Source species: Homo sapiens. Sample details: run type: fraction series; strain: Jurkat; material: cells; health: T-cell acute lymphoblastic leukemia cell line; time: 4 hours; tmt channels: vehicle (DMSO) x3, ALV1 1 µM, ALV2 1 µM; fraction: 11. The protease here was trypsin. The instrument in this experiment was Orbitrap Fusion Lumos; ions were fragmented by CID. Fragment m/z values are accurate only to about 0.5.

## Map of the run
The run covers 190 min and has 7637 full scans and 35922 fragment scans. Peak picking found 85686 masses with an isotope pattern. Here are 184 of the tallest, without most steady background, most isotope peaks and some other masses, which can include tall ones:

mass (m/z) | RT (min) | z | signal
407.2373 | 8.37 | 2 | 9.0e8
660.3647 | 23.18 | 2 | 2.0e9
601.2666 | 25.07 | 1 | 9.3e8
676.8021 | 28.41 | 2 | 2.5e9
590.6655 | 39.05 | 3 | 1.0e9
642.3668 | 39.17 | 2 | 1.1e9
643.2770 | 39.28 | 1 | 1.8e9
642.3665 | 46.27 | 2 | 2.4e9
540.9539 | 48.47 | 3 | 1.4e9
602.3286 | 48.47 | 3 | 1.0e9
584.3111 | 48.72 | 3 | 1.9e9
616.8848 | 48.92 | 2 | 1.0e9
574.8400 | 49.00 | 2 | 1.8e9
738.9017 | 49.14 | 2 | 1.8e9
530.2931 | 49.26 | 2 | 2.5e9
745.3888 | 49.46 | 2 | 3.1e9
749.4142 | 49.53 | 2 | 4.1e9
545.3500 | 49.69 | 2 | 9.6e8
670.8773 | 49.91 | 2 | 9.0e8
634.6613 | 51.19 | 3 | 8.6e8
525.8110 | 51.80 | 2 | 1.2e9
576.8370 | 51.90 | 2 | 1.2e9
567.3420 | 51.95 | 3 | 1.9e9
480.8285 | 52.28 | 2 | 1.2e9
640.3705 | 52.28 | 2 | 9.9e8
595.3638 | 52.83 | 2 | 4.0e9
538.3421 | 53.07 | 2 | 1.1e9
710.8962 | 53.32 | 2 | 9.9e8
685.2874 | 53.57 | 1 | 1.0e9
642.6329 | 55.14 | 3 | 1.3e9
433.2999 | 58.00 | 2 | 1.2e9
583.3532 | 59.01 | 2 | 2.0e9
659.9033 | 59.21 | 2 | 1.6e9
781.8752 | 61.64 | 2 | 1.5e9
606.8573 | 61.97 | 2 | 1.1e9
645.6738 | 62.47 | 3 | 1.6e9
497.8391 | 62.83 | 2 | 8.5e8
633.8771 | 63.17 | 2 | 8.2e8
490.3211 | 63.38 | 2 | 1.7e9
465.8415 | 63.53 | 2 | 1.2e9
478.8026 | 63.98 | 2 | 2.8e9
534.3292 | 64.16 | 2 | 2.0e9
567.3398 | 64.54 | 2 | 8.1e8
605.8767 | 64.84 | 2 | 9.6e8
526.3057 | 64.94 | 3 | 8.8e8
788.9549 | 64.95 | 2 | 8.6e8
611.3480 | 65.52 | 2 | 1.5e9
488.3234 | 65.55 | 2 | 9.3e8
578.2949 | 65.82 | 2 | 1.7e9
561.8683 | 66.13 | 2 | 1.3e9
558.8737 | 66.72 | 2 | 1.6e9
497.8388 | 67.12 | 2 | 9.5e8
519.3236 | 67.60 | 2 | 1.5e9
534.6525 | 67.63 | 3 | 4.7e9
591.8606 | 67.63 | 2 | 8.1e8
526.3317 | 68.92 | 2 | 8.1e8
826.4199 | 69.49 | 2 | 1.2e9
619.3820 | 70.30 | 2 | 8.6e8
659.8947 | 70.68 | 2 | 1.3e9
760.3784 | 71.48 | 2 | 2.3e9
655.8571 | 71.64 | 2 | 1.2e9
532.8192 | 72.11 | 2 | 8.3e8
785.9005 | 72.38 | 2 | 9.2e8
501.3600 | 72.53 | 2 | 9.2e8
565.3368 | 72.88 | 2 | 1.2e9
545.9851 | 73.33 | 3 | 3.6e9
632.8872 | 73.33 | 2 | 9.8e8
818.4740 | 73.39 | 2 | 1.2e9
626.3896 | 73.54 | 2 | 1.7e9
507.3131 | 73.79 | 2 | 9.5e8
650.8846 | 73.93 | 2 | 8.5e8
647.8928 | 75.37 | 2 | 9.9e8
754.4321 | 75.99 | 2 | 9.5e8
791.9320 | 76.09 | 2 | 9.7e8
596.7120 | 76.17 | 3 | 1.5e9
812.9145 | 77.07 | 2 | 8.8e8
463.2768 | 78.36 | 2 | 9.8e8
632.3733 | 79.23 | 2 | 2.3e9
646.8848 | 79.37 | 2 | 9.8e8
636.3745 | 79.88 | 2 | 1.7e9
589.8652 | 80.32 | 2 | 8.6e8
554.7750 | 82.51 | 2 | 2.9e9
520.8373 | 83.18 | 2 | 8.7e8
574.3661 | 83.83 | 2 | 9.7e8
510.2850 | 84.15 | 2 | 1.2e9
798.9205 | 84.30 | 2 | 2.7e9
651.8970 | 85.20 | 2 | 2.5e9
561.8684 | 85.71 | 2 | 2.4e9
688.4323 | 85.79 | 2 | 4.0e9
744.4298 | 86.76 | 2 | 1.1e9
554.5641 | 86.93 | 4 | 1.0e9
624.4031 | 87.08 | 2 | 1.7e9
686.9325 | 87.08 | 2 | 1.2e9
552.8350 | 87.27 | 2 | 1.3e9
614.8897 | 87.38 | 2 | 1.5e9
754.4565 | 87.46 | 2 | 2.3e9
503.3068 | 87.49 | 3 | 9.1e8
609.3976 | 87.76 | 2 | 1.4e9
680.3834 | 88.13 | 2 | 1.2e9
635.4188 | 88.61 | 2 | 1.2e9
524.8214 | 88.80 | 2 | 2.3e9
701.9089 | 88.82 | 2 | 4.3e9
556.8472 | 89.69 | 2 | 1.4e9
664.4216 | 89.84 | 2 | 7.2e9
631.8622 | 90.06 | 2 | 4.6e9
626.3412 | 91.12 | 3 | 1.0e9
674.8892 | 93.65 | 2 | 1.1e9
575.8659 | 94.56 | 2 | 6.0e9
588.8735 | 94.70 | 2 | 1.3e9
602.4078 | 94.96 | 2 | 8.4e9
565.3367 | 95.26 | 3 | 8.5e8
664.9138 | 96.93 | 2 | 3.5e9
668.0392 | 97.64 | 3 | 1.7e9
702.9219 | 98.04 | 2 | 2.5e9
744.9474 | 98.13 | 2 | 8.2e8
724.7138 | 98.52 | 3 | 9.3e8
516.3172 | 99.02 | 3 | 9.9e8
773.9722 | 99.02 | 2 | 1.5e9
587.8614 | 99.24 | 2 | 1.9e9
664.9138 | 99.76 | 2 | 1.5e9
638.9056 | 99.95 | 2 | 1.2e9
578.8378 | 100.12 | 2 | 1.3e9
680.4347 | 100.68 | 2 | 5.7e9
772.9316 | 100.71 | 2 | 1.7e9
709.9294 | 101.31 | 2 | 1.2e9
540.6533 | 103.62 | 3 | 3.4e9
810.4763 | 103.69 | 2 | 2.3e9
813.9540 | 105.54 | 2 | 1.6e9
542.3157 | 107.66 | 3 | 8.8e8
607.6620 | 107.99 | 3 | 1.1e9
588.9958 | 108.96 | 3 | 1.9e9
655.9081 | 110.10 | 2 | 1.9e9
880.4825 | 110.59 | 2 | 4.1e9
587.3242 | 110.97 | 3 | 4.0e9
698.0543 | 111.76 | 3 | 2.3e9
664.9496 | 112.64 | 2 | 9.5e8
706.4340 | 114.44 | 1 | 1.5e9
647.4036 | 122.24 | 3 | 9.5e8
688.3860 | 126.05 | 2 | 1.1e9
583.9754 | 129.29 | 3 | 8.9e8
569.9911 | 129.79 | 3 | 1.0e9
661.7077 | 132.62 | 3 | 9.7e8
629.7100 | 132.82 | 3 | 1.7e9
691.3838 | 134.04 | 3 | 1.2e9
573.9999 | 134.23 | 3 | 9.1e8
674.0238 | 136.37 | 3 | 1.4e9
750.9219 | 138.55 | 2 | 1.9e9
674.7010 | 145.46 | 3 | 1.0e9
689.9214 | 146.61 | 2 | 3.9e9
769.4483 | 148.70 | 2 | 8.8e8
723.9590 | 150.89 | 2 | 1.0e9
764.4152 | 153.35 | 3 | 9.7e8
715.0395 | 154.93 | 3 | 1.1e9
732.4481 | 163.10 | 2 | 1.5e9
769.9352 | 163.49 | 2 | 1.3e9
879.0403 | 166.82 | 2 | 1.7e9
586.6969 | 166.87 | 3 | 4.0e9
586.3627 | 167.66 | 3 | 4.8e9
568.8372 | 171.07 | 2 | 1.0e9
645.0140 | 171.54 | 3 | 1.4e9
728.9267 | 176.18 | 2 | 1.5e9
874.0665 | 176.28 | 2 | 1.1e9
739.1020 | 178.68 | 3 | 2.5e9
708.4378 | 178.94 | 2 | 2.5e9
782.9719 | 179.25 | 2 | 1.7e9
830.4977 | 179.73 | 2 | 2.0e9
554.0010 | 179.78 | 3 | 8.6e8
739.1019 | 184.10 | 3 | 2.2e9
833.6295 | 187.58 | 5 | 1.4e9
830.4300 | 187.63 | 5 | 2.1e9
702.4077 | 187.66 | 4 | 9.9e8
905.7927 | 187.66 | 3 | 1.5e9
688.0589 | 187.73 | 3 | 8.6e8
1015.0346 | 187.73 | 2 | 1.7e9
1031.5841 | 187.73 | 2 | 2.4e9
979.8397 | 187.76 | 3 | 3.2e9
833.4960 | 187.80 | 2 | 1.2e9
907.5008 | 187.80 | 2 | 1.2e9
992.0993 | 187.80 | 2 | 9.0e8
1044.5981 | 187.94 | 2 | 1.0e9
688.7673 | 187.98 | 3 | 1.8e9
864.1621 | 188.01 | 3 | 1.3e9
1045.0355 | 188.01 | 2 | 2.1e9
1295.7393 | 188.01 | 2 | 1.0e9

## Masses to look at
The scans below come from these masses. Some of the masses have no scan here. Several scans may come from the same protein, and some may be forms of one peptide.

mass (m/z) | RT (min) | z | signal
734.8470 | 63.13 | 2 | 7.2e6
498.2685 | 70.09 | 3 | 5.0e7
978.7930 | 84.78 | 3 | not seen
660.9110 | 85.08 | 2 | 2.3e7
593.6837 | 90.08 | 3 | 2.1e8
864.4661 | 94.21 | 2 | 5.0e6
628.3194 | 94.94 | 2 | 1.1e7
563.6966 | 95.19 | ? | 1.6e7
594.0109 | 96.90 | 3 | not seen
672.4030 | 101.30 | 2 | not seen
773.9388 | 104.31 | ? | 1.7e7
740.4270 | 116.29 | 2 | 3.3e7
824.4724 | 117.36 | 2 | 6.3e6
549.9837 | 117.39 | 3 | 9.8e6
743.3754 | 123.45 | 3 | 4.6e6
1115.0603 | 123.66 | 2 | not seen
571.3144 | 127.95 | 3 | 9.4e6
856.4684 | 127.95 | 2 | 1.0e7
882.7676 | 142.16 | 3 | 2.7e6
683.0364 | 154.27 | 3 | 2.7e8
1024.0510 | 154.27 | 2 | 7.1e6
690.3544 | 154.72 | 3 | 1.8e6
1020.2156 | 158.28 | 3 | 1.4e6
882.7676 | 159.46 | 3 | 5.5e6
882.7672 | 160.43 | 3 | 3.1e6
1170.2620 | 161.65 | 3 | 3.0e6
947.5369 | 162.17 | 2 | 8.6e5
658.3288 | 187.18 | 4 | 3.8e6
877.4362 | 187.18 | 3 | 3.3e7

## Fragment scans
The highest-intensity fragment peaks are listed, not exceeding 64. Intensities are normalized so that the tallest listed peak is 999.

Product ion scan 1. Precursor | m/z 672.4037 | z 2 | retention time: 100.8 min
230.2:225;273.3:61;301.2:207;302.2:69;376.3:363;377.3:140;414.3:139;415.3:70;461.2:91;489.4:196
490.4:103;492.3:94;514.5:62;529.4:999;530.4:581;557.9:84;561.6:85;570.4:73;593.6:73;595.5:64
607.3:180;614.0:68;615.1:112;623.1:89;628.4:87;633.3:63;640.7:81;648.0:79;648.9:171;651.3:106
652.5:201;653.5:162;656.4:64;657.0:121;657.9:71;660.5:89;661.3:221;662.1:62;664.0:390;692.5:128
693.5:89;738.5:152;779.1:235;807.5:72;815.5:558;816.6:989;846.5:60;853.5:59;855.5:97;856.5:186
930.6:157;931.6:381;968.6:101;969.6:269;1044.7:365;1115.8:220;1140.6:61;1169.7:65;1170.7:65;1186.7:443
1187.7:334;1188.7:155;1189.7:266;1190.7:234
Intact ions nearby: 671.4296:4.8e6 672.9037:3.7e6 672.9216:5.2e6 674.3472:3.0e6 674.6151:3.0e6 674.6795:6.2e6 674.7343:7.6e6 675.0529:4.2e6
Best candidate: [TMT6plex]-AIDYYLK[TMT6plex], 0.99
From: Erythroid differentiation-related factor 1 (EDRF1, Q3B7T1)
Peaks accounted for:
mz,ion
376.3,y1
489.4,y2
652.5,y3
815.5,y4
930.6,y5
301.2,b1
414.3,b2
529.4,b3
692.5,b4
855.5,b5
968.6,b6
273.3,a1

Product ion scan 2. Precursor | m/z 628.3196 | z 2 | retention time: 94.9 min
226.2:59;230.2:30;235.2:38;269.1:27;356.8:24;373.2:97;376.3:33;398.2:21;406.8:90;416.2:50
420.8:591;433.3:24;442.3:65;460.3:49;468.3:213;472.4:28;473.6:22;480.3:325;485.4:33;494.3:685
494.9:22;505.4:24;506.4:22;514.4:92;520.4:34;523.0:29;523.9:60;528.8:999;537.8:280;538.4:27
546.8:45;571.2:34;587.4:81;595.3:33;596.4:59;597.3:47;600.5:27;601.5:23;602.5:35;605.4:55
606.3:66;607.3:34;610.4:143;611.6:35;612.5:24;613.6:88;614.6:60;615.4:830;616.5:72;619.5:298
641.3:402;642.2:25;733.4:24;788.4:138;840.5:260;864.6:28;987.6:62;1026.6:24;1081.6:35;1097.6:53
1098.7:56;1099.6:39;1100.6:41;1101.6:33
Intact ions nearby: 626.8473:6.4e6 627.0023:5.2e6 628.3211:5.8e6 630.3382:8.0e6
Best candidate: [TMT6plex]-THFPQFSY, 0.98
From: RAC-beta serine/threonine-protein kinase (AKT2, P31751)
Peaks accounted for:
mz,ion
269.1,y2
416.2,y3
641.3,y5
788.4,y6
468.3,b2
615.4,b3
840.5,b5
420.8,b5^2
987.6,b6
494.3,b6^2
537.8,b7^2
398.2,y3-18
528.8,b7-18^2
587.4,a3
619.5,precursor-18^2
616.5,b3+i
642.2,y5+i

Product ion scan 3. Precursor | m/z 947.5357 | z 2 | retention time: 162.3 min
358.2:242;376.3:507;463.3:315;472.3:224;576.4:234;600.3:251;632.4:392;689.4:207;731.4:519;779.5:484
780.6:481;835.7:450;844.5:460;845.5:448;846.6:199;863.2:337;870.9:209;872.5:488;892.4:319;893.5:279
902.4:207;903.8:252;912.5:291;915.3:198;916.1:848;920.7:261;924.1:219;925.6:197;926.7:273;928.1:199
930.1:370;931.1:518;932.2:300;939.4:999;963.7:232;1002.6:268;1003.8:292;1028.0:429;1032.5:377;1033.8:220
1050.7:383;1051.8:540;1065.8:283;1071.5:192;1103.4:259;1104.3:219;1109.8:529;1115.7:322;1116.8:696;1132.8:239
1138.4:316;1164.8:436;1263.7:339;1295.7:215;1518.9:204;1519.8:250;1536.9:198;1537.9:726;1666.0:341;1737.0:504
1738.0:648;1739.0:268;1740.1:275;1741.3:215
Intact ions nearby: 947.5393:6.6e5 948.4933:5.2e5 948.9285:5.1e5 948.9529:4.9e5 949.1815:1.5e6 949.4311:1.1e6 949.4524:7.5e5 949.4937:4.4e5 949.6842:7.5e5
Best candidate: [TMT6plex]-QNQMLSALFQQK[TMT6plex], 0.99
From: Nck-associated protein 5-like (NCKAP5L, Q9HCH0)
Peaks accounted for:
mz,ion
376.3,y1
632.4,y3
779.5,y4
963.7,y6
1050.7,y7
1536.9,y11
358.2,b1
472.3,b2
600.3,b3
731.4,b4
844.5,b5
1002.6,b7
1115.7,b8
1518.9,b11
1519.8,y11-17
939.4,precursor-17^2

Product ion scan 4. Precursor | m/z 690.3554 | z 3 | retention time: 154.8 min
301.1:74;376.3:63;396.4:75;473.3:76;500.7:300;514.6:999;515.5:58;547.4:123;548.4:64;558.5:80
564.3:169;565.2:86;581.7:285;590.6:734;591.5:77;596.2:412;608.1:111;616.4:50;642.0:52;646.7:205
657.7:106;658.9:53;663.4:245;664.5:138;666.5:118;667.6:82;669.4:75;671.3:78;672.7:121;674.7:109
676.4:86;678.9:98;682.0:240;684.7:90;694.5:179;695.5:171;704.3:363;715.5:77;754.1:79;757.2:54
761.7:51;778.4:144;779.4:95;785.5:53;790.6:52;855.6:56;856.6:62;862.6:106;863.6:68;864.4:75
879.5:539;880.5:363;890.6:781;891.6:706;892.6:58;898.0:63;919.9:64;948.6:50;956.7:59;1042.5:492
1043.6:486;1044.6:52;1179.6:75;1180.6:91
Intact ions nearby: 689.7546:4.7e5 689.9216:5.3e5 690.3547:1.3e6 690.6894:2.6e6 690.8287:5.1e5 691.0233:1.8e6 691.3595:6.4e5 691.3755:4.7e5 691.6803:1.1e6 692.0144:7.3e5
Best candidate: [TMT6plex]-IFGFPVHYTDVSNMGR, 0.99
From: DNA (cytosine-5)-methyltransferase 3B (DNMT3B, Q9UBC3)
Peaks accounted for:
mz,ion
564.3,y5
663.4,y6
778.4,y7
879.5,y8
1042.5,y9
1179.6,y10
590.6,y10^2
790.6,y14^2
547.4,b3
694.5,b4
890.6,b6
514.6,b7^2
596.2,b8^2
646.7,b9^2
704.3,b10^2
676.4,b4-18
666.5,a4
862.6,a6
684.7,precursor-18^3
664.5,y6+i
779.4,y7+i
880.5,y8+i

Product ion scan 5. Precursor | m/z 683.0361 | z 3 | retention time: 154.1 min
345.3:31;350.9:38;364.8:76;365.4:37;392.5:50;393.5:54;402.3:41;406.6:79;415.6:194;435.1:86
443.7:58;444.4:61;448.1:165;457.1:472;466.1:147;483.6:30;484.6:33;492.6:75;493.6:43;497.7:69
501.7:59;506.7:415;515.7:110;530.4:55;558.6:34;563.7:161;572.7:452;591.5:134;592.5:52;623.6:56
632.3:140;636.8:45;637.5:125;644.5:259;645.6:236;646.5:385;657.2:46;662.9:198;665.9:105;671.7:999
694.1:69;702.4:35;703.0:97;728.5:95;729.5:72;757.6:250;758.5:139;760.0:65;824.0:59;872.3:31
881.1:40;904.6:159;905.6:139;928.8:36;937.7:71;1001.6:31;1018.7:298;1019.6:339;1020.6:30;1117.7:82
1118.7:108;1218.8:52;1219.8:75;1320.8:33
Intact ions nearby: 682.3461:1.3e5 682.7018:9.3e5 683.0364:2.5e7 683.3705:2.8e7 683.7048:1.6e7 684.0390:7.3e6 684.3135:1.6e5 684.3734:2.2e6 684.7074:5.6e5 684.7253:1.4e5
Best candidate: [TMT6plex]-DVFHTTVNFINQNLR, 0.99
From: BH3-interacting domain death agonist (BID, P55957)
Peaks accounted for:
mz,ion
402.3,y3
530.4,y4
644.5,y5
757.6,y6
904.6,y7
1018.7,y8
1117.7,y9
1218.8,y10
345.3,b1
444.4,b2
591.5,b3
728.5,b4
364.8,b4^2
415.6,b5^2
466.1,b6^2
515.7,b7^2
572.7,b8^2
506.7,b7-18^2
592.5,b3+i
758.5,y6+i

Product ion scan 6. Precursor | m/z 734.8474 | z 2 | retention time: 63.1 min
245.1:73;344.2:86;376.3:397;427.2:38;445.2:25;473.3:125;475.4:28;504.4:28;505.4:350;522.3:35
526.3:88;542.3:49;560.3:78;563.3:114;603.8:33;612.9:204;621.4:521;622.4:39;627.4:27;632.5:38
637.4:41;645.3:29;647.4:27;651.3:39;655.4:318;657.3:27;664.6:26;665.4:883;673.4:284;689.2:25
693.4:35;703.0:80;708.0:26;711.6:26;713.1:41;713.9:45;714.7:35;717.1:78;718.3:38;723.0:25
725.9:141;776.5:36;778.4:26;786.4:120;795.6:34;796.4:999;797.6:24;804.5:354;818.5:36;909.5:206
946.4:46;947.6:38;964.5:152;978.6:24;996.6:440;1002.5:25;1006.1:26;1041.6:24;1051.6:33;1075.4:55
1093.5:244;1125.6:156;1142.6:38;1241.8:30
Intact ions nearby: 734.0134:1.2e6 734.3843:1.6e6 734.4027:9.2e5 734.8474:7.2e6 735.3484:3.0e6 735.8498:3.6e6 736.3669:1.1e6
Best candidate: DEVESLMC[Carbamidomethyl]EK[TMT6plex], 0.99
From: Serine/threonine-protein kinase N1 (PKN1, Q16512)
Peaks accounted for:
mz,ion
376.3,y1
505.4,y2
665.4,y3
796.4,y4
909.5,y5
996.6,y6
1125.6,y7
563.3,y7^2
612.9,y8^2
245.1,b2
344.2,b3
473.3,b4
560.3,b5
673.4,b6
804.5,b7
964.5,b8
1093.5,b9
647.4,y3-18
778.4,y4-18
978.6,y6-18
542.3,b5-18
655.4,b6-18
786.4,b7-18
946.4,b8-18
1075.4,b9-18
445.2,a4
645.3,a6
725.9,precursor-18^2
797.6,y4+i

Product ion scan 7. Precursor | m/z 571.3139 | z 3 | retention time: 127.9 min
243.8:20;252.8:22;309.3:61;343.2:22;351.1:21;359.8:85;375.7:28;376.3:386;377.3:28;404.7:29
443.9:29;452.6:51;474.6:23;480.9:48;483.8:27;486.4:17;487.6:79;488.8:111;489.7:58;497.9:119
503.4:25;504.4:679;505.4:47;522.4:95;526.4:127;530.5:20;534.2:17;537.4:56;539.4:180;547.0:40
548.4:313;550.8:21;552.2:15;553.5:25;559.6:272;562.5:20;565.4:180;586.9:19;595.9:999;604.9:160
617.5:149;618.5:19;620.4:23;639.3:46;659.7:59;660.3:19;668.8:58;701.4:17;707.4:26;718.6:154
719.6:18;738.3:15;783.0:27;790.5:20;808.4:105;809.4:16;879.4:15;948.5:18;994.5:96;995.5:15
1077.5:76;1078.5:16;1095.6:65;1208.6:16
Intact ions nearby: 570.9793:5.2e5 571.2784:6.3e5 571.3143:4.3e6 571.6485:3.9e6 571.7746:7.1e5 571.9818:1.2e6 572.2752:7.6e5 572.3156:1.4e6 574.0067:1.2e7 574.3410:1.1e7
Best candidate: [TMT6plex]-TMMNTWTLQK[TMT6plex], 0.99
From: Endoplasmic reticulum aminopeptidase 1 (ERAP1, Q9NZ08)
Peaks accounted for:
mz,ion
376.3,y1
504.4,y2
252.8,y2^2
617.5,y3
309.3,y3^2
718.6,y4
359.8,y4^2
503.4,y6^2
707.4,b4
808.4,b5
404.7,b5^2
994.5,b6
497.9,b6^2
1095.6,b7
548.4,b7^2
1208.6,b8
604.9,b8^2
668.8,b9^2
443.9,y5-18^2
488.8,b6-18^2
1077.5,b7-18
539.4,b7-18^2
595.9,b8-18^2
377.3,y1+i
505.4,y2+i
618.5,y3+i
719.6,y4+i
809.4,b5+i
995.5,b6+i
1078.5,b7-18+i

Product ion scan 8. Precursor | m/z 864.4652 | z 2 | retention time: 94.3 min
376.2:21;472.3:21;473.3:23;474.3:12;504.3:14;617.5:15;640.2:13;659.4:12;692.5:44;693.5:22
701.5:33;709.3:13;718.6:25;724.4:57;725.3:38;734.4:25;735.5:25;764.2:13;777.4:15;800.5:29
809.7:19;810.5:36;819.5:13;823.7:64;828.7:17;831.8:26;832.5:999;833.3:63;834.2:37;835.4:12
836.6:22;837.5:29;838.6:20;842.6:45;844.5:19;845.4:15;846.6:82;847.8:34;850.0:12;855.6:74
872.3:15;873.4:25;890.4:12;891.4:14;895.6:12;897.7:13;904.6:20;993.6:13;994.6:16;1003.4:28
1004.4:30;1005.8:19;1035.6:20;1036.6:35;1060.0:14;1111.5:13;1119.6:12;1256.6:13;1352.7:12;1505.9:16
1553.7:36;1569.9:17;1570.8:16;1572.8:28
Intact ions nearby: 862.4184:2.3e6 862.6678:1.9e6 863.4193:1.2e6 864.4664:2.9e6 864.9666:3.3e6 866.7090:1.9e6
Best candidate: [TMT6plex]-TMM[Oxidation]NTWTLQK[TMT6plex], 0.50 or [TMT6plex]-TM[Oxidation]MNTWTLQK[TMT6plex], 0.40
From: Endoplasmic reticulum aminopeptidase 1 (ERAP1, Q9NZ08)
Peaks accounted for under the best match:
mz,ion
376.2,y1
718.6,y4
701.5,y4-17
855.6,precursor-18^2

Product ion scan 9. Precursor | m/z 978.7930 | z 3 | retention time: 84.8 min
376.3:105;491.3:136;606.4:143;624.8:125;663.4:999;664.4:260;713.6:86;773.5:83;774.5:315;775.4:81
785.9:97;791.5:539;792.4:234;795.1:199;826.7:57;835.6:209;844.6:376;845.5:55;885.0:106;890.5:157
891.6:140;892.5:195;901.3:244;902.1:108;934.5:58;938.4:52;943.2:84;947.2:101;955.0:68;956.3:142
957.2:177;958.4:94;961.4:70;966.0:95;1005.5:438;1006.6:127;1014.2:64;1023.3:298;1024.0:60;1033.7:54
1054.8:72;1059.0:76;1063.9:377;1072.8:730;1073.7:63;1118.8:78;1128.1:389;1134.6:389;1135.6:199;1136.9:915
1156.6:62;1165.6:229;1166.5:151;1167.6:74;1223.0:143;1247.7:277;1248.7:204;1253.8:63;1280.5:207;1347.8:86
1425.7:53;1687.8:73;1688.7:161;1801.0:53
Best candidate: TVQHQDC[Carbamidomethyl]SPLSGDYVIEDVQGDDK[TMT6plex], 0.99
From: eEF1A lysine and N-terminal methyltransferase (METTL13, Q8N6R0)
Peaks accounted for:
mz,ion
376.3,y1
491.3,y2
606.4,y3
663.4,y4
791.5,y5
890.5,y6
1005.5,y7
1134.6,y8
1247.7,y9
885.0,y14^2
1033.7,y17^2
956.3,b8
1253.8,b11
1425.7,b13
713.6,b13^2
795.1,b14^2
1687.8,b15
844.6,b15^2
1801.0,b16
901.3,b16^2
1023.3,b18^2
1072.8,b19^2
1136.9,b20^2
1223.0,b22^2
1280.5,b23^2
773.5,y5-18
774.5,y5-17
938.4,b8-18
785.9,b14-18^2
835.6,b15-18^2
1014.2,b18-18^2
664.4,y4+i
775.4,y5-17+i
792.4,y5+i
1006.6,y7+i
1135.6,y8+i
1248.7,y9+i

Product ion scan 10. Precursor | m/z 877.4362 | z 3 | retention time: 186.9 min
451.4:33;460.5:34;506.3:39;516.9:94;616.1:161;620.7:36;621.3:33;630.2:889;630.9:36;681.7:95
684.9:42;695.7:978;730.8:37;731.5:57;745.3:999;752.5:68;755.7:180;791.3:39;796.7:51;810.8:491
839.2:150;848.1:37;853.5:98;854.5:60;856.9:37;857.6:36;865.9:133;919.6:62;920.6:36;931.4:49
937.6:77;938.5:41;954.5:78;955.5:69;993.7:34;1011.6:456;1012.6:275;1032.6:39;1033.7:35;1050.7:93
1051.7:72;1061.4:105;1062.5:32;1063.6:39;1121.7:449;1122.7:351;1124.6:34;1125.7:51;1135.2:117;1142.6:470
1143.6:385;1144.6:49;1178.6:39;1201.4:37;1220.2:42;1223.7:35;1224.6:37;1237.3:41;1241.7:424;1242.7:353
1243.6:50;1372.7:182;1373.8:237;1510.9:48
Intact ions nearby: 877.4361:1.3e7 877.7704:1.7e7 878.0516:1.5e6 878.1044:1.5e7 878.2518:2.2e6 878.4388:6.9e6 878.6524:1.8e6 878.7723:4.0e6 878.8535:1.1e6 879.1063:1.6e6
Best candidate: [TMT6plex]-FELGSSSIAHMVMGTTNQFSTR, 0.99
From: Endoplasmic reticulum aminopeptidase 1 (ERAP1, Q9NZ08)
Peaks accounted for:
mz,ion
752.5,y6
853.5,y7
954.5,y8
1011.6,y9
1142.6,y10
1241.7,y11
1372.7,y12
755.7,y13^2
506.3,b2
1050.7,b8
1121.7,b9
630.2,b10^2
695.7,b11^2
745.3,b12^2
810.8,b13^2
839.2,b14^2
1061.4,b18^2
993.7,y9-18
1124.6,y10-18
1223.7,y11-18
919.6,b7-18
1032.6,b8-18
854.5,y7+i
920.6,b7-18+i
1012.6,y9+i
1051.7,b8+i
1122.7,b9+i
1143.6,y10+i
1242.7,y11+i

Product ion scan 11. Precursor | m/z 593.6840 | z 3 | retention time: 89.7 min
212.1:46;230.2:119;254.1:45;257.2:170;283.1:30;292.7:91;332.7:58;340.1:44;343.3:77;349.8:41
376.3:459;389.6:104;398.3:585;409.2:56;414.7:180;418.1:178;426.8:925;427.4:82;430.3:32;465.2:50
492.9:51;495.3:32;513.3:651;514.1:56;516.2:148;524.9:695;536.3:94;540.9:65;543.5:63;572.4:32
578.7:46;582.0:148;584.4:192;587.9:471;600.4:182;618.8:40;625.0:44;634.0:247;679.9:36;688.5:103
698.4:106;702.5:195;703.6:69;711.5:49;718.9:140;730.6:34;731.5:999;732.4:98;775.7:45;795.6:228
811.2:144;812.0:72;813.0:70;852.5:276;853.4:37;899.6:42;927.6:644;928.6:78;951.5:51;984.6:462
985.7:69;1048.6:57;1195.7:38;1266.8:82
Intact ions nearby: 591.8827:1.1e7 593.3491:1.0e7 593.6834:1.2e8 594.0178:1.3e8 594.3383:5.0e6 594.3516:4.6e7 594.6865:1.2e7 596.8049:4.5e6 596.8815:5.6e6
Best candidate: [TMT6plex]-ISLGMPVGPNAHK[TMT6plex], 0.99
From: Splicing factor 3B subunit 2 (SF3B2, Q13435)
Peaks accounted for:
mz,ion
376.3,y1
513.3,y2
257.2,y2^2
584.4,y3
292.7,y3^2
698.4,y4
349.8,y4^2
795.6,y5
398.3,y5^2
852.5,y6
426.8,y6^2
951.5,y7
1048.6,y8
524.9,y8^2
718.9,y12^2
343.3,b1
430.3,b2
543.5,b3
600.4,b4
731.5,b5
414.7,b6^2
927.6,b7
984.6,b8
492.9,b8^2
1195.7,b10
1266.8,b11
634.0,b11^2
702.5,b12^2
495.3,y2-18
625.0,b11-18^2
587.9,precursor-18^3
732.4,b5+i
853.4,y6+i
928.6,b7+i
985.7,b8+i

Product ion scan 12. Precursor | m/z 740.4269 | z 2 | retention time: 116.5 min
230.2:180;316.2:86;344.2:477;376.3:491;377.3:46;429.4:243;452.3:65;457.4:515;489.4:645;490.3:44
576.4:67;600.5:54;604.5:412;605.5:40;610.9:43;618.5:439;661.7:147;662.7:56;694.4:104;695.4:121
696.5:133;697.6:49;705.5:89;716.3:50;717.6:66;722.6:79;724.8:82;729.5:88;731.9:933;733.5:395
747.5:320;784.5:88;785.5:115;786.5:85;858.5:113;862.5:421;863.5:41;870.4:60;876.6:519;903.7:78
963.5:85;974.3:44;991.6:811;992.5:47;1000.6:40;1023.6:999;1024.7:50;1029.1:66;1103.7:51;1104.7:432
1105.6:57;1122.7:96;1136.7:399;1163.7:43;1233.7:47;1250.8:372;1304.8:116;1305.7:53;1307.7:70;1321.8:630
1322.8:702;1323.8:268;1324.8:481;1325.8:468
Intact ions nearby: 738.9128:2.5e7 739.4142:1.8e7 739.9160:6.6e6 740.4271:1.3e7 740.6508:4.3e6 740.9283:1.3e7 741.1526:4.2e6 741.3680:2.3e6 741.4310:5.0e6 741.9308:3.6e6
Best candidate: [TMT6plex]-NLFEEELK[TMT6plex], 0.99
From: Hyaluronan mediated motility receptor (HMMR, O75330)
Peaks accounted for:
mz,ion
376.3,y1
489.4,y2
618.5,y3
747.5,y4
876.6,y5
1023.6,y6
1136.7,y7
344.2,b1
457.4,b2
604.5,b3
733.5,b4
862.5,b5
991.6,b6
1104.7,b7
600.5,y3-18
729.5,y4-18
858.5,y5-18
716.3,b4-17
316.2,a1
429.4,a2
576.4,a3
705.5,a4
963.5,a6
731.9,precursor-18^2
377.3,y1+i
490.3,y2+i
605.5,b3+i
863.5,b5+i
992.5,b6+i
1024.7,y6+i
1105.6,b7+i

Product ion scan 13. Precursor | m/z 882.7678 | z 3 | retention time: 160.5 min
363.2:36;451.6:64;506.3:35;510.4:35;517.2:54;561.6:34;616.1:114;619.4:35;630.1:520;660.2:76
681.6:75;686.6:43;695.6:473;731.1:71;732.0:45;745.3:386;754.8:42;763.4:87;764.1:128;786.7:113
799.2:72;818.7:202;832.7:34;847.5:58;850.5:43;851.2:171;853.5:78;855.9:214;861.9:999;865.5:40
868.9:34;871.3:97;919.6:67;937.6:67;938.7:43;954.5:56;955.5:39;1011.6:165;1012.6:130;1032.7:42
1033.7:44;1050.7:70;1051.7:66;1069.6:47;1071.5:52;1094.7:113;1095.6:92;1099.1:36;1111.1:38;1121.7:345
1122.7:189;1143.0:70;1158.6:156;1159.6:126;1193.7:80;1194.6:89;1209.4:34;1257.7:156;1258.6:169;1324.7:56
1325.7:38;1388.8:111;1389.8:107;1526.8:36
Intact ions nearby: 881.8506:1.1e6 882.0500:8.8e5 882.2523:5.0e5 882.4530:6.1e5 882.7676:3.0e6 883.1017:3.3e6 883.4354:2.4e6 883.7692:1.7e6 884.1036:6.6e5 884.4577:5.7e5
Compared with scan 10, the neutral mass is about 15.99 Da heavier. The peaks in common include that scan's b8, b9, b10^2, b11^2, b12^2, y7, y8 and y9. Moved by the same mass, divided by the ion's charge: scan 10's b13^2 to 818.7, y10 to 1158.6, y11 to 1257.7, y12 to 1388.8.
Best candidate: [TMT6plex]-FELGSSSIAHMVM[Oxidation]GTTNQFSTR, 0.99
From: Endoplasmic reticulum aminopeptidase 1 (ERAP1, Q9NZ08)
Peaks accounted for:
mz,ion
363.2,y3
510.4,y4
853.5,y7
954.5,y8
1011.6,y9
1158.6,y10
1257.7,y11
1388.8,y12
799.2,y14^2
506.3,b2
619.4,b3
850.5,b6
937.6,b7
1050.7,b8
1121.7,b9
1258.6,b10
630.1,b10^2
695.6,b11^2
745.3,b12^2
818.7,b13^2
919.6,b7-18
763.4,y13^2 or b5
938.7,b7+i
955.5,y8+i
1012.6,y9+i
1122.7,b9+i
1159.6,y10+i

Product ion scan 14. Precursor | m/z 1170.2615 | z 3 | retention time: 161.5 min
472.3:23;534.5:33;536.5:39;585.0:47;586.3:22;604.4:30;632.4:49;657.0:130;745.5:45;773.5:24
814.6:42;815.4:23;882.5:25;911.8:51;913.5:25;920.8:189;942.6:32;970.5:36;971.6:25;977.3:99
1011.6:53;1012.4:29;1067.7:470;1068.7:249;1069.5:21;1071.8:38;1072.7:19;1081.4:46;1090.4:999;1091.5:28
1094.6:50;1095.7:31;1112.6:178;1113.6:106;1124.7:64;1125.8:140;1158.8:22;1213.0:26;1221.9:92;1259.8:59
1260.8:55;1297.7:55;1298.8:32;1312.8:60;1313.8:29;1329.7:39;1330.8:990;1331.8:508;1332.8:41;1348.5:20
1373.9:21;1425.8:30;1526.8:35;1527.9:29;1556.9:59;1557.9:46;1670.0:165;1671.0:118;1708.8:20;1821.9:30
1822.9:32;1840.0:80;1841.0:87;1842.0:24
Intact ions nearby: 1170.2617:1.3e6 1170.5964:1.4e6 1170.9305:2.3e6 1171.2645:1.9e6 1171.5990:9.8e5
Best candidate: [TMT6plex]-SLSSPIQESTAPELPSETQETPGPALC[Carbamidomethyl]SPLR, 0.99
From: Serine/threonine-protein kinase N1 (PKN1, Q16512)
Peaks accounted for:
mz,ion
472.3,y4
632.4,y5
745.5,y6
913.5,y8
970.5,y9
1067.7,y10
534.5,y10^2
585.0,y11^2
1297.7,y12
1425.8,y13
1526.8,y14
1840.0,y17
920.8,y17^2
977.3,y18^2
1090.4,y20^2
1125.8,y21^2
604.4,b4
814.6,b6
942.6,b7
1071.8,b8
1158.8,b9
1259.8,b10
1330.8,b11
1556.9,b13
1670.0,b14
1221.9,b21^2
1312.8,b11-18
1373.9,b25-18^2
815.4,b6+i
971.6,y9+i
1068.7,y10+i
1072.7,b8+i
1260.8,b10+i
1331.8,b11+i
1527.9,y14+i
1557.9,b13+i
1671.0,b14+i
1841.0,y17+i

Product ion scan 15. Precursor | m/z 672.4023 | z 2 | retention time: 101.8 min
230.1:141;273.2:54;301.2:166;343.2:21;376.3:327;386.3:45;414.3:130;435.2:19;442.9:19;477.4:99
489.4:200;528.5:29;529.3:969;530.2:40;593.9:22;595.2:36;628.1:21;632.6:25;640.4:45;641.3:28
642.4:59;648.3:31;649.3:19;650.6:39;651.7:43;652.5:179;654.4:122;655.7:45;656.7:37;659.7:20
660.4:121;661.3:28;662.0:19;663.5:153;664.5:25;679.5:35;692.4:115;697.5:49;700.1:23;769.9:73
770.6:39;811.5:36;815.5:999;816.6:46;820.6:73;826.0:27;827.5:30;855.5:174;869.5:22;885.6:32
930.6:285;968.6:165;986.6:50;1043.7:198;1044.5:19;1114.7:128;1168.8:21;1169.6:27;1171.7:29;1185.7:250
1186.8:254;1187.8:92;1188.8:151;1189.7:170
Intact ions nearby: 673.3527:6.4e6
The same precursor as scan 1. Recurring here: scan 1's b4, b5, b6, y1, y2, y3, y4 and y5.
Best candidate: [TMT6plex]-AIDYYLK[TMT6plex], 0.99
From: Erythroid differentiation-related factor 1 (EDRF1, Q3B7T1)
Peaks accounted for:
mz,ion
376.3,y1
489.4,y2
652.5,y3
815.5,y4
930.6,y5
1043.7,y6
301.2,b1
414.3,b2
529.3,b3
692.4,b4
855.5,b5
968.6,b6
273.2,a1
386.3,a2
827.5,a5
663.5,precursor-18^2
530.2,b3+i
816.6,y4+i
1044.5,y6+i

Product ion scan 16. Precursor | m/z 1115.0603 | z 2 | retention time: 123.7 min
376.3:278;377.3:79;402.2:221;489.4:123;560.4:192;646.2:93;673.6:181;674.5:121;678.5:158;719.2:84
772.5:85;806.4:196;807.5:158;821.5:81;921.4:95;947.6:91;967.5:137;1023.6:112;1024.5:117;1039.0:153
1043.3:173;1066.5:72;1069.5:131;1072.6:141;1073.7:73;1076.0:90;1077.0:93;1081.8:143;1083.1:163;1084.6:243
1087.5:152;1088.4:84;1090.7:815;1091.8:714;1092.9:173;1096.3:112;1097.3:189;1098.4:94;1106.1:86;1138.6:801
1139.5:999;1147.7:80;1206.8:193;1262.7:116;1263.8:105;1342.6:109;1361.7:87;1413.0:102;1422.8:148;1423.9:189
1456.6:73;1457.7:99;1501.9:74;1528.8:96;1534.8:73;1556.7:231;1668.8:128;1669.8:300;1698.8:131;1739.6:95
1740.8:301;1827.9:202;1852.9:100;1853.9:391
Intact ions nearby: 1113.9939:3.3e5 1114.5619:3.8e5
Best candidate: [TMT6plex]-GDEFQC[Carbamidomethyl]GDGTC[Carbamidomethyl]VLAIK[TMT6plex] selected as M+1, 0.85 or [TMT6plex]-GDEFQ[Deamidated]C[Carbamidomethyl]GDGTC[Carbamidomethyl]VLAIK[TMT6plex], 0.15
From: Low-density lipoprotein receptor-related protein 8 (LRP8, Q14114)
Peaks accounted for under the best match:
mz,ion
376.3,y1
489.4,y2
560.4,y3
673.6,y4
772.5,y5
1090.7,y8
1262.7,y10
1422.8,y11
402.2,b2
806.4,b5
1023.6,b7
1138.6,b8
1456.6,b11
1668.8,b13
1852.9,b15
377.3,y1+i
1091.8,y8+i
1263.8,y10+i

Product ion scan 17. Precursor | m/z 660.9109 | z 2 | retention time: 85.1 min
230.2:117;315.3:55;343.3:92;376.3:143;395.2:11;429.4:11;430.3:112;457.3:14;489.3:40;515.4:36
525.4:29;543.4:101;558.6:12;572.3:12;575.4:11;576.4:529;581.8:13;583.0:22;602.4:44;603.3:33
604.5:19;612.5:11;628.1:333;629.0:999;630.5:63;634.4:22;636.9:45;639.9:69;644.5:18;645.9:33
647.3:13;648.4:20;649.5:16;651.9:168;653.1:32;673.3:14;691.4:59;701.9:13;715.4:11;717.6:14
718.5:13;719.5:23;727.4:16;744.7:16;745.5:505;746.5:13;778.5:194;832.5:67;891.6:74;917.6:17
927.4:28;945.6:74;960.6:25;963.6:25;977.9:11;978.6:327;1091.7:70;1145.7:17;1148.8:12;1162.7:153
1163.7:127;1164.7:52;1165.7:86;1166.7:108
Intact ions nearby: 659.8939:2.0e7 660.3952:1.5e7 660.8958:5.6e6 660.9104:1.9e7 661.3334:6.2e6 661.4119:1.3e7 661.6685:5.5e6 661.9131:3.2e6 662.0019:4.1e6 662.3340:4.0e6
Best candidate: [TMT6plex]-ISISDSIK[TMT6plex], 0.99
From: NEDD4-binding protein 2 (N4BP2, Q86UW6)
Peaks accounted for:
mz,ion
376.3,y1
489.3,y2
576.4,y3
691.4,y4
778.5,y5
891.6,y6
978.6,y7
343.3,b1
430.3,b2
543.4,b3
630.5,b4
745.5,b5
832.5,b6
945.6,b7
960.6,y7-18
525.4,b3-18
927.4,b7-18
315.3,a1
515.4,a3
602.4,a4
651.9,precursor-18^2
746.5,b5+i

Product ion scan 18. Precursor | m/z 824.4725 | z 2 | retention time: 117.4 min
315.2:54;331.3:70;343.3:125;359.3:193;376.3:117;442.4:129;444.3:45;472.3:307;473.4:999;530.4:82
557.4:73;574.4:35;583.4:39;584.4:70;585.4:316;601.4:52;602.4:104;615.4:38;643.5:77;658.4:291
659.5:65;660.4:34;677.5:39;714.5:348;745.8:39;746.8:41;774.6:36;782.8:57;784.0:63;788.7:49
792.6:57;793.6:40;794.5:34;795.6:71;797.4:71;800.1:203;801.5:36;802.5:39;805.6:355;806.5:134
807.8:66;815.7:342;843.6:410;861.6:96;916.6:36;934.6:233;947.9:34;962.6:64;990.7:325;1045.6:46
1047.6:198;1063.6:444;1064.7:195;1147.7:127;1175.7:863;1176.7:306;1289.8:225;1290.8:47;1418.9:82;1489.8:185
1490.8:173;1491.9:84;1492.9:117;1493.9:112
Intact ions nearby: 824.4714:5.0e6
Best candidate: [TMT6plex]-ELIEEFGQPK[TMT6plex], 0.99
From: Erythroid differentiation-related factor 1 (EDRF1, Q3B7T1)
Peaks accounted for:
mz,ion
376.3,y1
473.4,y2
601.4,y3
658.4,y4
805.6,y5
934.6,y6
1063.6,y7
1176.7,y8
1289.8,y9
359.3,b1
472.3,b2
585.4,b3
714.5,b4
843.6,b5
990.7,b6
1047.6,b7
1175.7,b8
583.4,y3-18
584.4,y3-17
916.6,y6-18
1045.6,y7-18
331.3,a1
444.3,a2
557.4,a3
962.6,a6
1147.7,a8
815.7,precursor-18^2
659.5,y4+i
806.5,y5+i
1064.7,y7+i
1290.8,y9+i

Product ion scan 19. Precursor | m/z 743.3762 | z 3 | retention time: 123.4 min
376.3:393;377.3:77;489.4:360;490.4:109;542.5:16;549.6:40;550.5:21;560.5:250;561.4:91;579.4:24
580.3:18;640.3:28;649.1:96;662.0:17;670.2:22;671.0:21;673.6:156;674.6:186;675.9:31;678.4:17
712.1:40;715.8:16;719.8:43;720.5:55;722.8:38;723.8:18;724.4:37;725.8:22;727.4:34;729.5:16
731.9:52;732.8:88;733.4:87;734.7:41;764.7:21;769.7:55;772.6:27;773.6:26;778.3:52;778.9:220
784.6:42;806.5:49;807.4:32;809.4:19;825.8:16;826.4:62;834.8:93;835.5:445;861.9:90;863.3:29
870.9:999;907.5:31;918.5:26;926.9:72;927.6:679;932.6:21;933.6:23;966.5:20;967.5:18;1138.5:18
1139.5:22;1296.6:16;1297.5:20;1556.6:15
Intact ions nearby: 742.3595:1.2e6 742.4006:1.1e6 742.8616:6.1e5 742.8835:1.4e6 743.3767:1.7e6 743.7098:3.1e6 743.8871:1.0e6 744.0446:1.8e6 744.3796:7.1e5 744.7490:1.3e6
Best candidate: [TMT6plex]-GDEFQC[Carbamidomethyl]GDGTC[Carbamidomethyl]VLAIK[TMT6plex], 0.99
From: Low-density lipoprotein receptor-related protein 8 (LRP8, Q14114)
Peaks accounted for:
mz,ion
376.3,y1
489.4,y2
560.5,y3
673.6,y4
772.6,y5
932.6,y6
712.1,y11^2
678.4,b4
806.5,b5
966.5,b6
1138.5,b8
1296.6,b10
649.1,b10^2
834.8,b13^2
926.9,b15^2
719.8,b11-18^2
377.3,y1+i
490.4,y2+i
561.4,y3+i
807.4,b5+i

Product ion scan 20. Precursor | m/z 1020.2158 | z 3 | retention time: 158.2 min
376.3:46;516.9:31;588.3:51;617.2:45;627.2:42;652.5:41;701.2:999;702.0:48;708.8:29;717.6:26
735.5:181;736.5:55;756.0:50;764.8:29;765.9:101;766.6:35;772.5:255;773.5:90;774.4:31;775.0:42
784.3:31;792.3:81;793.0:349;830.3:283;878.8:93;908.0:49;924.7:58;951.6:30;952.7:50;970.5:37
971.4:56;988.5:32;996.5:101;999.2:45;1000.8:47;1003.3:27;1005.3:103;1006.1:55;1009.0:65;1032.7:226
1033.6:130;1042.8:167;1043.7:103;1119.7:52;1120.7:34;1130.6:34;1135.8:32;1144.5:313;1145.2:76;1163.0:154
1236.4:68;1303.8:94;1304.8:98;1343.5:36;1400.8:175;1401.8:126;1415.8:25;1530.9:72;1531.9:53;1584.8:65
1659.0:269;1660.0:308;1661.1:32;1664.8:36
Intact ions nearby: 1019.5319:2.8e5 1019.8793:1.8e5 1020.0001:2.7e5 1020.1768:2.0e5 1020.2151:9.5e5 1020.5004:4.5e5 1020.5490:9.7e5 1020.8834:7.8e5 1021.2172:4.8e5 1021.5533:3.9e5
Best candidate: [TMT6plex]-PHASLPPLPLYDQPPSSPYPSPDK[TMT6plex], 0.99
From: F-BAR and double SH3 domains protein 2 (FCHSD2, O94868)
Peaks accounted for:
mz,ion
376.3,y1
588.3,y3
772.5,y5
1032.7,y7
516.9,y7^2
1119.7,y8
1303.8,y10
652.5,y10^2
1400.8,y11
701.2,y11^2
1163.0,y19^2
735.5,b5
1042.8,b8
627.2,b10^2
1415.8,b11
1530.9,b12
765.9,b12^2
1659.0,b13
830.3,b13^2
878.8,b14^2
970.5,b16^2
1144.5,b19^2
1236.4,b21^2
756.0,y12-18^2
951.6,y15-18^2
717.6,b5-18
1005.3,b17-18^2
736.5,b5+i
773.5,y5+i
1033.6,y7+i
1043.7,b8+i
1120.7,y8+i
1401.8,y11+i
1531.9,b12+i
1660.0,b13+i

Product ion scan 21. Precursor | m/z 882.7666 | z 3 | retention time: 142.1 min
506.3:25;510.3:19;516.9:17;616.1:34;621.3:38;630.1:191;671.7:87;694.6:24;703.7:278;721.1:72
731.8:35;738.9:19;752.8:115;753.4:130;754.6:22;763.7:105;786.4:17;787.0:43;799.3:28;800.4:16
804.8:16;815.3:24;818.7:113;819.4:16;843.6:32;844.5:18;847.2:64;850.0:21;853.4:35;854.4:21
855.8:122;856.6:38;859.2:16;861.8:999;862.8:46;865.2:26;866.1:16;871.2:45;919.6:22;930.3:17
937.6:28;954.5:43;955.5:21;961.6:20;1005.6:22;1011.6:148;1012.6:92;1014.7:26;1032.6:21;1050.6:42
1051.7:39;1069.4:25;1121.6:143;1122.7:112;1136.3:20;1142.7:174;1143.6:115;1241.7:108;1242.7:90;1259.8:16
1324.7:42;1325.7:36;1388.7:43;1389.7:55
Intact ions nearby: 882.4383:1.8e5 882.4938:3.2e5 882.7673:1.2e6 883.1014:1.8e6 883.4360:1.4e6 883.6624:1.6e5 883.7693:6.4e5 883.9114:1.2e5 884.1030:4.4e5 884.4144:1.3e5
Same precursor as scan 13, but 18 min earlier. A modification may sit on another residue here, which would move the fragments between the two sites. Shared peaks include scan 13's b8, b9, b10^2, b13^2, y7, y8, y9 and y12.
Best candidate: [TMT6plex]-FELGSSSIAHM[Oxidation]VMGTTNQFSTR, 0.90 or [TMT6plex]-FELGSSSIAHMVM[Oxidation]GTTNQFSTR, 0.10
From: Endoplasmic reticulum aminopeptidase 1 (ERAP1, Q9NZ08)
Peaks accounted for under the best match:
mz,ion
853.4,y7
954.5,y8
1011.6,y9
1142.7,y10
1241.7,y11
1388.7,y12
763.7,y13^2
855.8,y15^2
1014.7,y19^2
1050.6,b8
1121.6,b9
630.1,b10^2
703.7,b11^2
818.7,b13^2
919.6,b7-18
1032.6,b8-18
752.8,b12^2 or y6
854.4,y7+i
955.5,y8+i
1012.6,y9+i
1122.7,b9+i
1143.6,y10+i
1242.7,y11+i

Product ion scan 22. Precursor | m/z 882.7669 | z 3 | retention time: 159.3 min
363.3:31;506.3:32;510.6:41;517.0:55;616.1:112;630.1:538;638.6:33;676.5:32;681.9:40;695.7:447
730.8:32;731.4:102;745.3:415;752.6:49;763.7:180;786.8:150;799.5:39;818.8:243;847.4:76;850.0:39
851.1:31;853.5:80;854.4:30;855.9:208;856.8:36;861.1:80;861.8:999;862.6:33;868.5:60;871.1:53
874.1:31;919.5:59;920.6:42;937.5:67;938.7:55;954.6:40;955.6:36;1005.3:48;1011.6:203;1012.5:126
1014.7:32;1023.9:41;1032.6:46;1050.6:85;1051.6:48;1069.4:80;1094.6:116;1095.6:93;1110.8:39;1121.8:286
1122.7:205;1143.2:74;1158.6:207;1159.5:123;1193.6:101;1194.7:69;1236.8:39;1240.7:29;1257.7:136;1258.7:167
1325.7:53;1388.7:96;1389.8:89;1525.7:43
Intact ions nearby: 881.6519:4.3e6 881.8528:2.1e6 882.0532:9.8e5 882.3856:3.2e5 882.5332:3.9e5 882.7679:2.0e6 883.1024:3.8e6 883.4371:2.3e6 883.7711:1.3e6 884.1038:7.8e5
Same precursor as scan 21, but 17 min later. A modification may sit on another residue here, which would move the fragments between the two sites. Shared peaks include scan 21's b13^2, y7, y8, y9, y12, y13^2, y15^2 and y19^2.
Best candidate: [TMT6plex]-FELGSSSIAHMVM[Oxidation]GTTNQFSTR, 0.99
From: Endoplasmic reticulum aminopeptidase 1 (ERAP1, Q9NZ08)
Peaks accounted for:
mz,ion
363.3,y3
752.6,y6
853.5,y7
954.6,y8
1011.6,y9
1158.6,y10
1257.7,y11
1388.7,y12
1525.7,y13
763.7,y13^2
855.9,y15^2
1014.7,y19^2
506.3,b2
676.5,b4
1050.6,b8
1121.8,b9
1258.7,b10
630.1,b10^2
695.7,b11^2
745.3,b12^2
818.8,b13^2
1069.4,b18^2
1236.8,b21^2
919.5,b7-18
1032.6,b8-18
854.4,y7+i
920.6,b7-18+i
1012.5,y9+i
1051.6,b8+i
1122.7,b9+i
1159.5,y10+i

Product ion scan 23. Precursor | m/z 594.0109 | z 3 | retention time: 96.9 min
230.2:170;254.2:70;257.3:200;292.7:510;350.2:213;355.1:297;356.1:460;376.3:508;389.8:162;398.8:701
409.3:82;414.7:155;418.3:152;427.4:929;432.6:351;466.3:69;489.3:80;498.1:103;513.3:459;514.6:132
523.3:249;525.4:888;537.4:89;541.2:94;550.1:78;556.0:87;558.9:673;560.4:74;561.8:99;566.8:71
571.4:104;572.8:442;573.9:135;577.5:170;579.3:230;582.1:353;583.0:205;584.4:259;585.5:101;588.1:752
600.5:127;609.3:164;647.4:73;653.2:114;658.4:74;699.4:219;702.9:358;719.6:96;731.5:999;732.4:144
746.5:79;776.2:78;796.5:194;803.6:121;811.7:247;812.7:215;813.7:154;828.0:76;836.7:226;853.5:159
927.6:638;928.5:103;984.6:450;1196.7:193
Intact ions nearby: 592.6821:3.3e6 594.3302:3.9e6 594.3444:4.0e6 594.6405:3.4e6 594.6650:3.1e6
Compared with scan 11, the neutral mass is about 0.98 Da heavier. The peaks in common include scan 11's b12^2, y1, y2, y2^2, y3, y3^2, y4^2 and y8^2.
Best candidate: [TMT6plex]-ISLGMPVGPN[Deamidated]AHK[TMT6plex], 0.99
From: Splicing factor 3B subunit 2 (SF3B2, Q13435)
Peaks accounted for:
mz,ion
376.3,y1
513.3,y2
257.3,y2^2
584.4,y3
292.7,y3^2
699.4,y4
350.2,y4^2
796.5,y5
398.8,y5^2
853.5,y6
427.4,y6^2
525.4,y8^2
719.6,y12^2
600.5,b4
731.5,b5
414.7,b6^2
927.6,b7
984.6,b8
541.2,b9^2
1196.7,b10
702.9,b12^2
588.1,precursor-18^3
585.5,y3+i
732.4,b5+i
928.5,b7+i

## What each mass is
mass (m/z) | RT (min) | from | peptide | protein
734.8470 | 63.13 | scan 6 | DEVESLMC[Carbamidomethyl]EK[TMT6plex] | PKN1
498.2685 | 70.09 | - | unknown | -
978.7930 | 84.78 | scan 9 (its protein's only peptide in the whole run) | TVQHQDC[Carbamidomethyl]SPLSGDYVIEDVQGDDK[TMT6plex] | METTL13 (rests on one peptide)
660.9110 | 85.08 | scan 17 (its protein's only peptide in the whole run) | [TMT6plex]-ISISDSIK[TMT6plex] | N4BP2 (rests on one peptide)
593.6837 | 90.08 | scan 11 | [TMT6plex]-ISLGMPVGPNAHK[TMT6plex] | SF3B2
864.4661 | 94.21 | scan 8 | [TMT6plex]-TMM[Oxidation]NTWTLQK[TMT6plex] (site uncertain) | ERAP1
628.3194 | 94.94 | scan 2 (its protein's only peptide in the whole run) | [TMT6plex]-THFPQFSY | AKT2 (rests on one peptide)
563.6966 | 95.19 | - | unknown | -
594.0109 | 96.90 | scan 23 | [TMT6plex]-ISLGMPVGPN[Deamidated]AHK[TMT6plex] | SF3B2
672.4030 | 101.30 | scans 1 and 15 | [TMT6plex]-AIDYYLK[TMT6plex] | EDRF1
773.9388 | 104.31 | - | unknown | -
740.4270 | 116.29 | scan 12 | [TMT6plex]-NLFEEELK[TMT6plex] | HMMR
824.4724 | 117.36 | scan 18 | [TMT6plex]-ELIEEFGQPK[TMT6plex] | EDRF1
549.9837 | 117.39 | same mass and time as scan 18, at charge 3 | [TMT6plex]-ELIEEFGQPK[TMT6plex] | EDRF1
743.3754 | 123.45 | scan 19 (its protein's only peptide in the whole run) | [TMT6plex]-GDEFQC[Carbamidomethyl]GDGTC[Carbamidomethyl]VLAIK[TMT6plex] | LRP8 (rests on one peptide)
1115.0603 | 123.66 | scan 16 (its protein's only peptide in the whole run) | [TMT6plex]-GDEFQC[Carbamidomethyl]GDGTC[Carbamidomethyl]VLAIK[TMT6plex] selected as M+1 | LRP8 (rests on one peptide)
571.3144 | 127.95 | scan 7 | [TMT6plex]-TMMNTWTLQK[TMT6plex] | ERAP1
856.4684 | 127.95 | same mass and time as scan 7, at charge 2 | [TMT6plex]-TMMNTWTLQK[TMT6plex] | ERAP1
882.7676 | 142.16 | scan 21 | [TMT6plex]-FELGSSSIAHM[Oxidation]VMGTTNQFSTR (site uncertain) | ERAP1
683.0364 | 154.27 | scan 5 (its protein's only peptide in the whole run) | [TMT6plex]-DVFHTTVNFINQNLR | BID (rests on one peptide)
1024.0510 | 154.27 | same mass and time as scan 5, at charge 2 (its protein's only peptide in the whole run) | [TMT6plex]-DVFHTTVNFINQNLR | BID (rests on one peptide)
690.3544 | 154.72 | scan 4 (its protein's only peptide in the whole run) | [TMT6plex]-IFGFPVHYTDVSNMGR | DNMT3B (rests on one peptide)
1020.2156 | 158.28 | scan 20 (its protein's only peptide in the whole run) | [TMT6plex]-PHASLPPLPLYDQPPSSPYPSPDK[TMT6plex] | FCHSD2 (rests on one peptide)
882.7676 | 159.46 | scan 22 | [TMT6plex]-FELGSSSIAHMVM[Oxidation]GTTNQFSTR | ERAP1
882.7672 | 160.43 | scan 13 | [TMT6plex]-FELGSSSIAHMVM[Oxidation]GTTNQFSTR | ERAP1
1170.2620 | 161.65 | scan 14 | [TMT6plex]-SLSSPIQESTAPELPSETQETPGPALC[Carbamidomethyl]SPLR | PKN1
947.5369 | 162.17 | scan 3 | [TMT6plex]-QNQMLSALFQQK[TMT6plex] | NCKAP5L
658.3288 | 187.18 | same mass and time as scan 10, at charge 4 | [TMT6plex]-FELGSSSIAHMVMGTTNQFSTR | ERAP1
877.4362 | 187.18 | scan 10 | [TMT6plex]-FELGSSSIAHMVMGTTNQFSTR | ERAP1

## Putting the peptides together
- Scans 1, 15 and 18: 2 peptides of Erythroid differentiation-related factor 1 (EDRF1, Q3B7T1). These scans cover residues 939-945 and 1124-1133 of its 1238 residues.
- Scans 6 and 14: 2 peptides of Serine/threonine-protein kinase N1 (PKN1, Q16512). These scans cover residues 576-606 and 655-664 of its 942 residues.
- Scans 7, 8, 10, 13, 21 and 22: 2 peptides of Endoplasmic reticulum aminopeptidase 1 (ERAP1, Q9NZ08). These scans cover residues 519-528 and 864-885 of its 941 residues.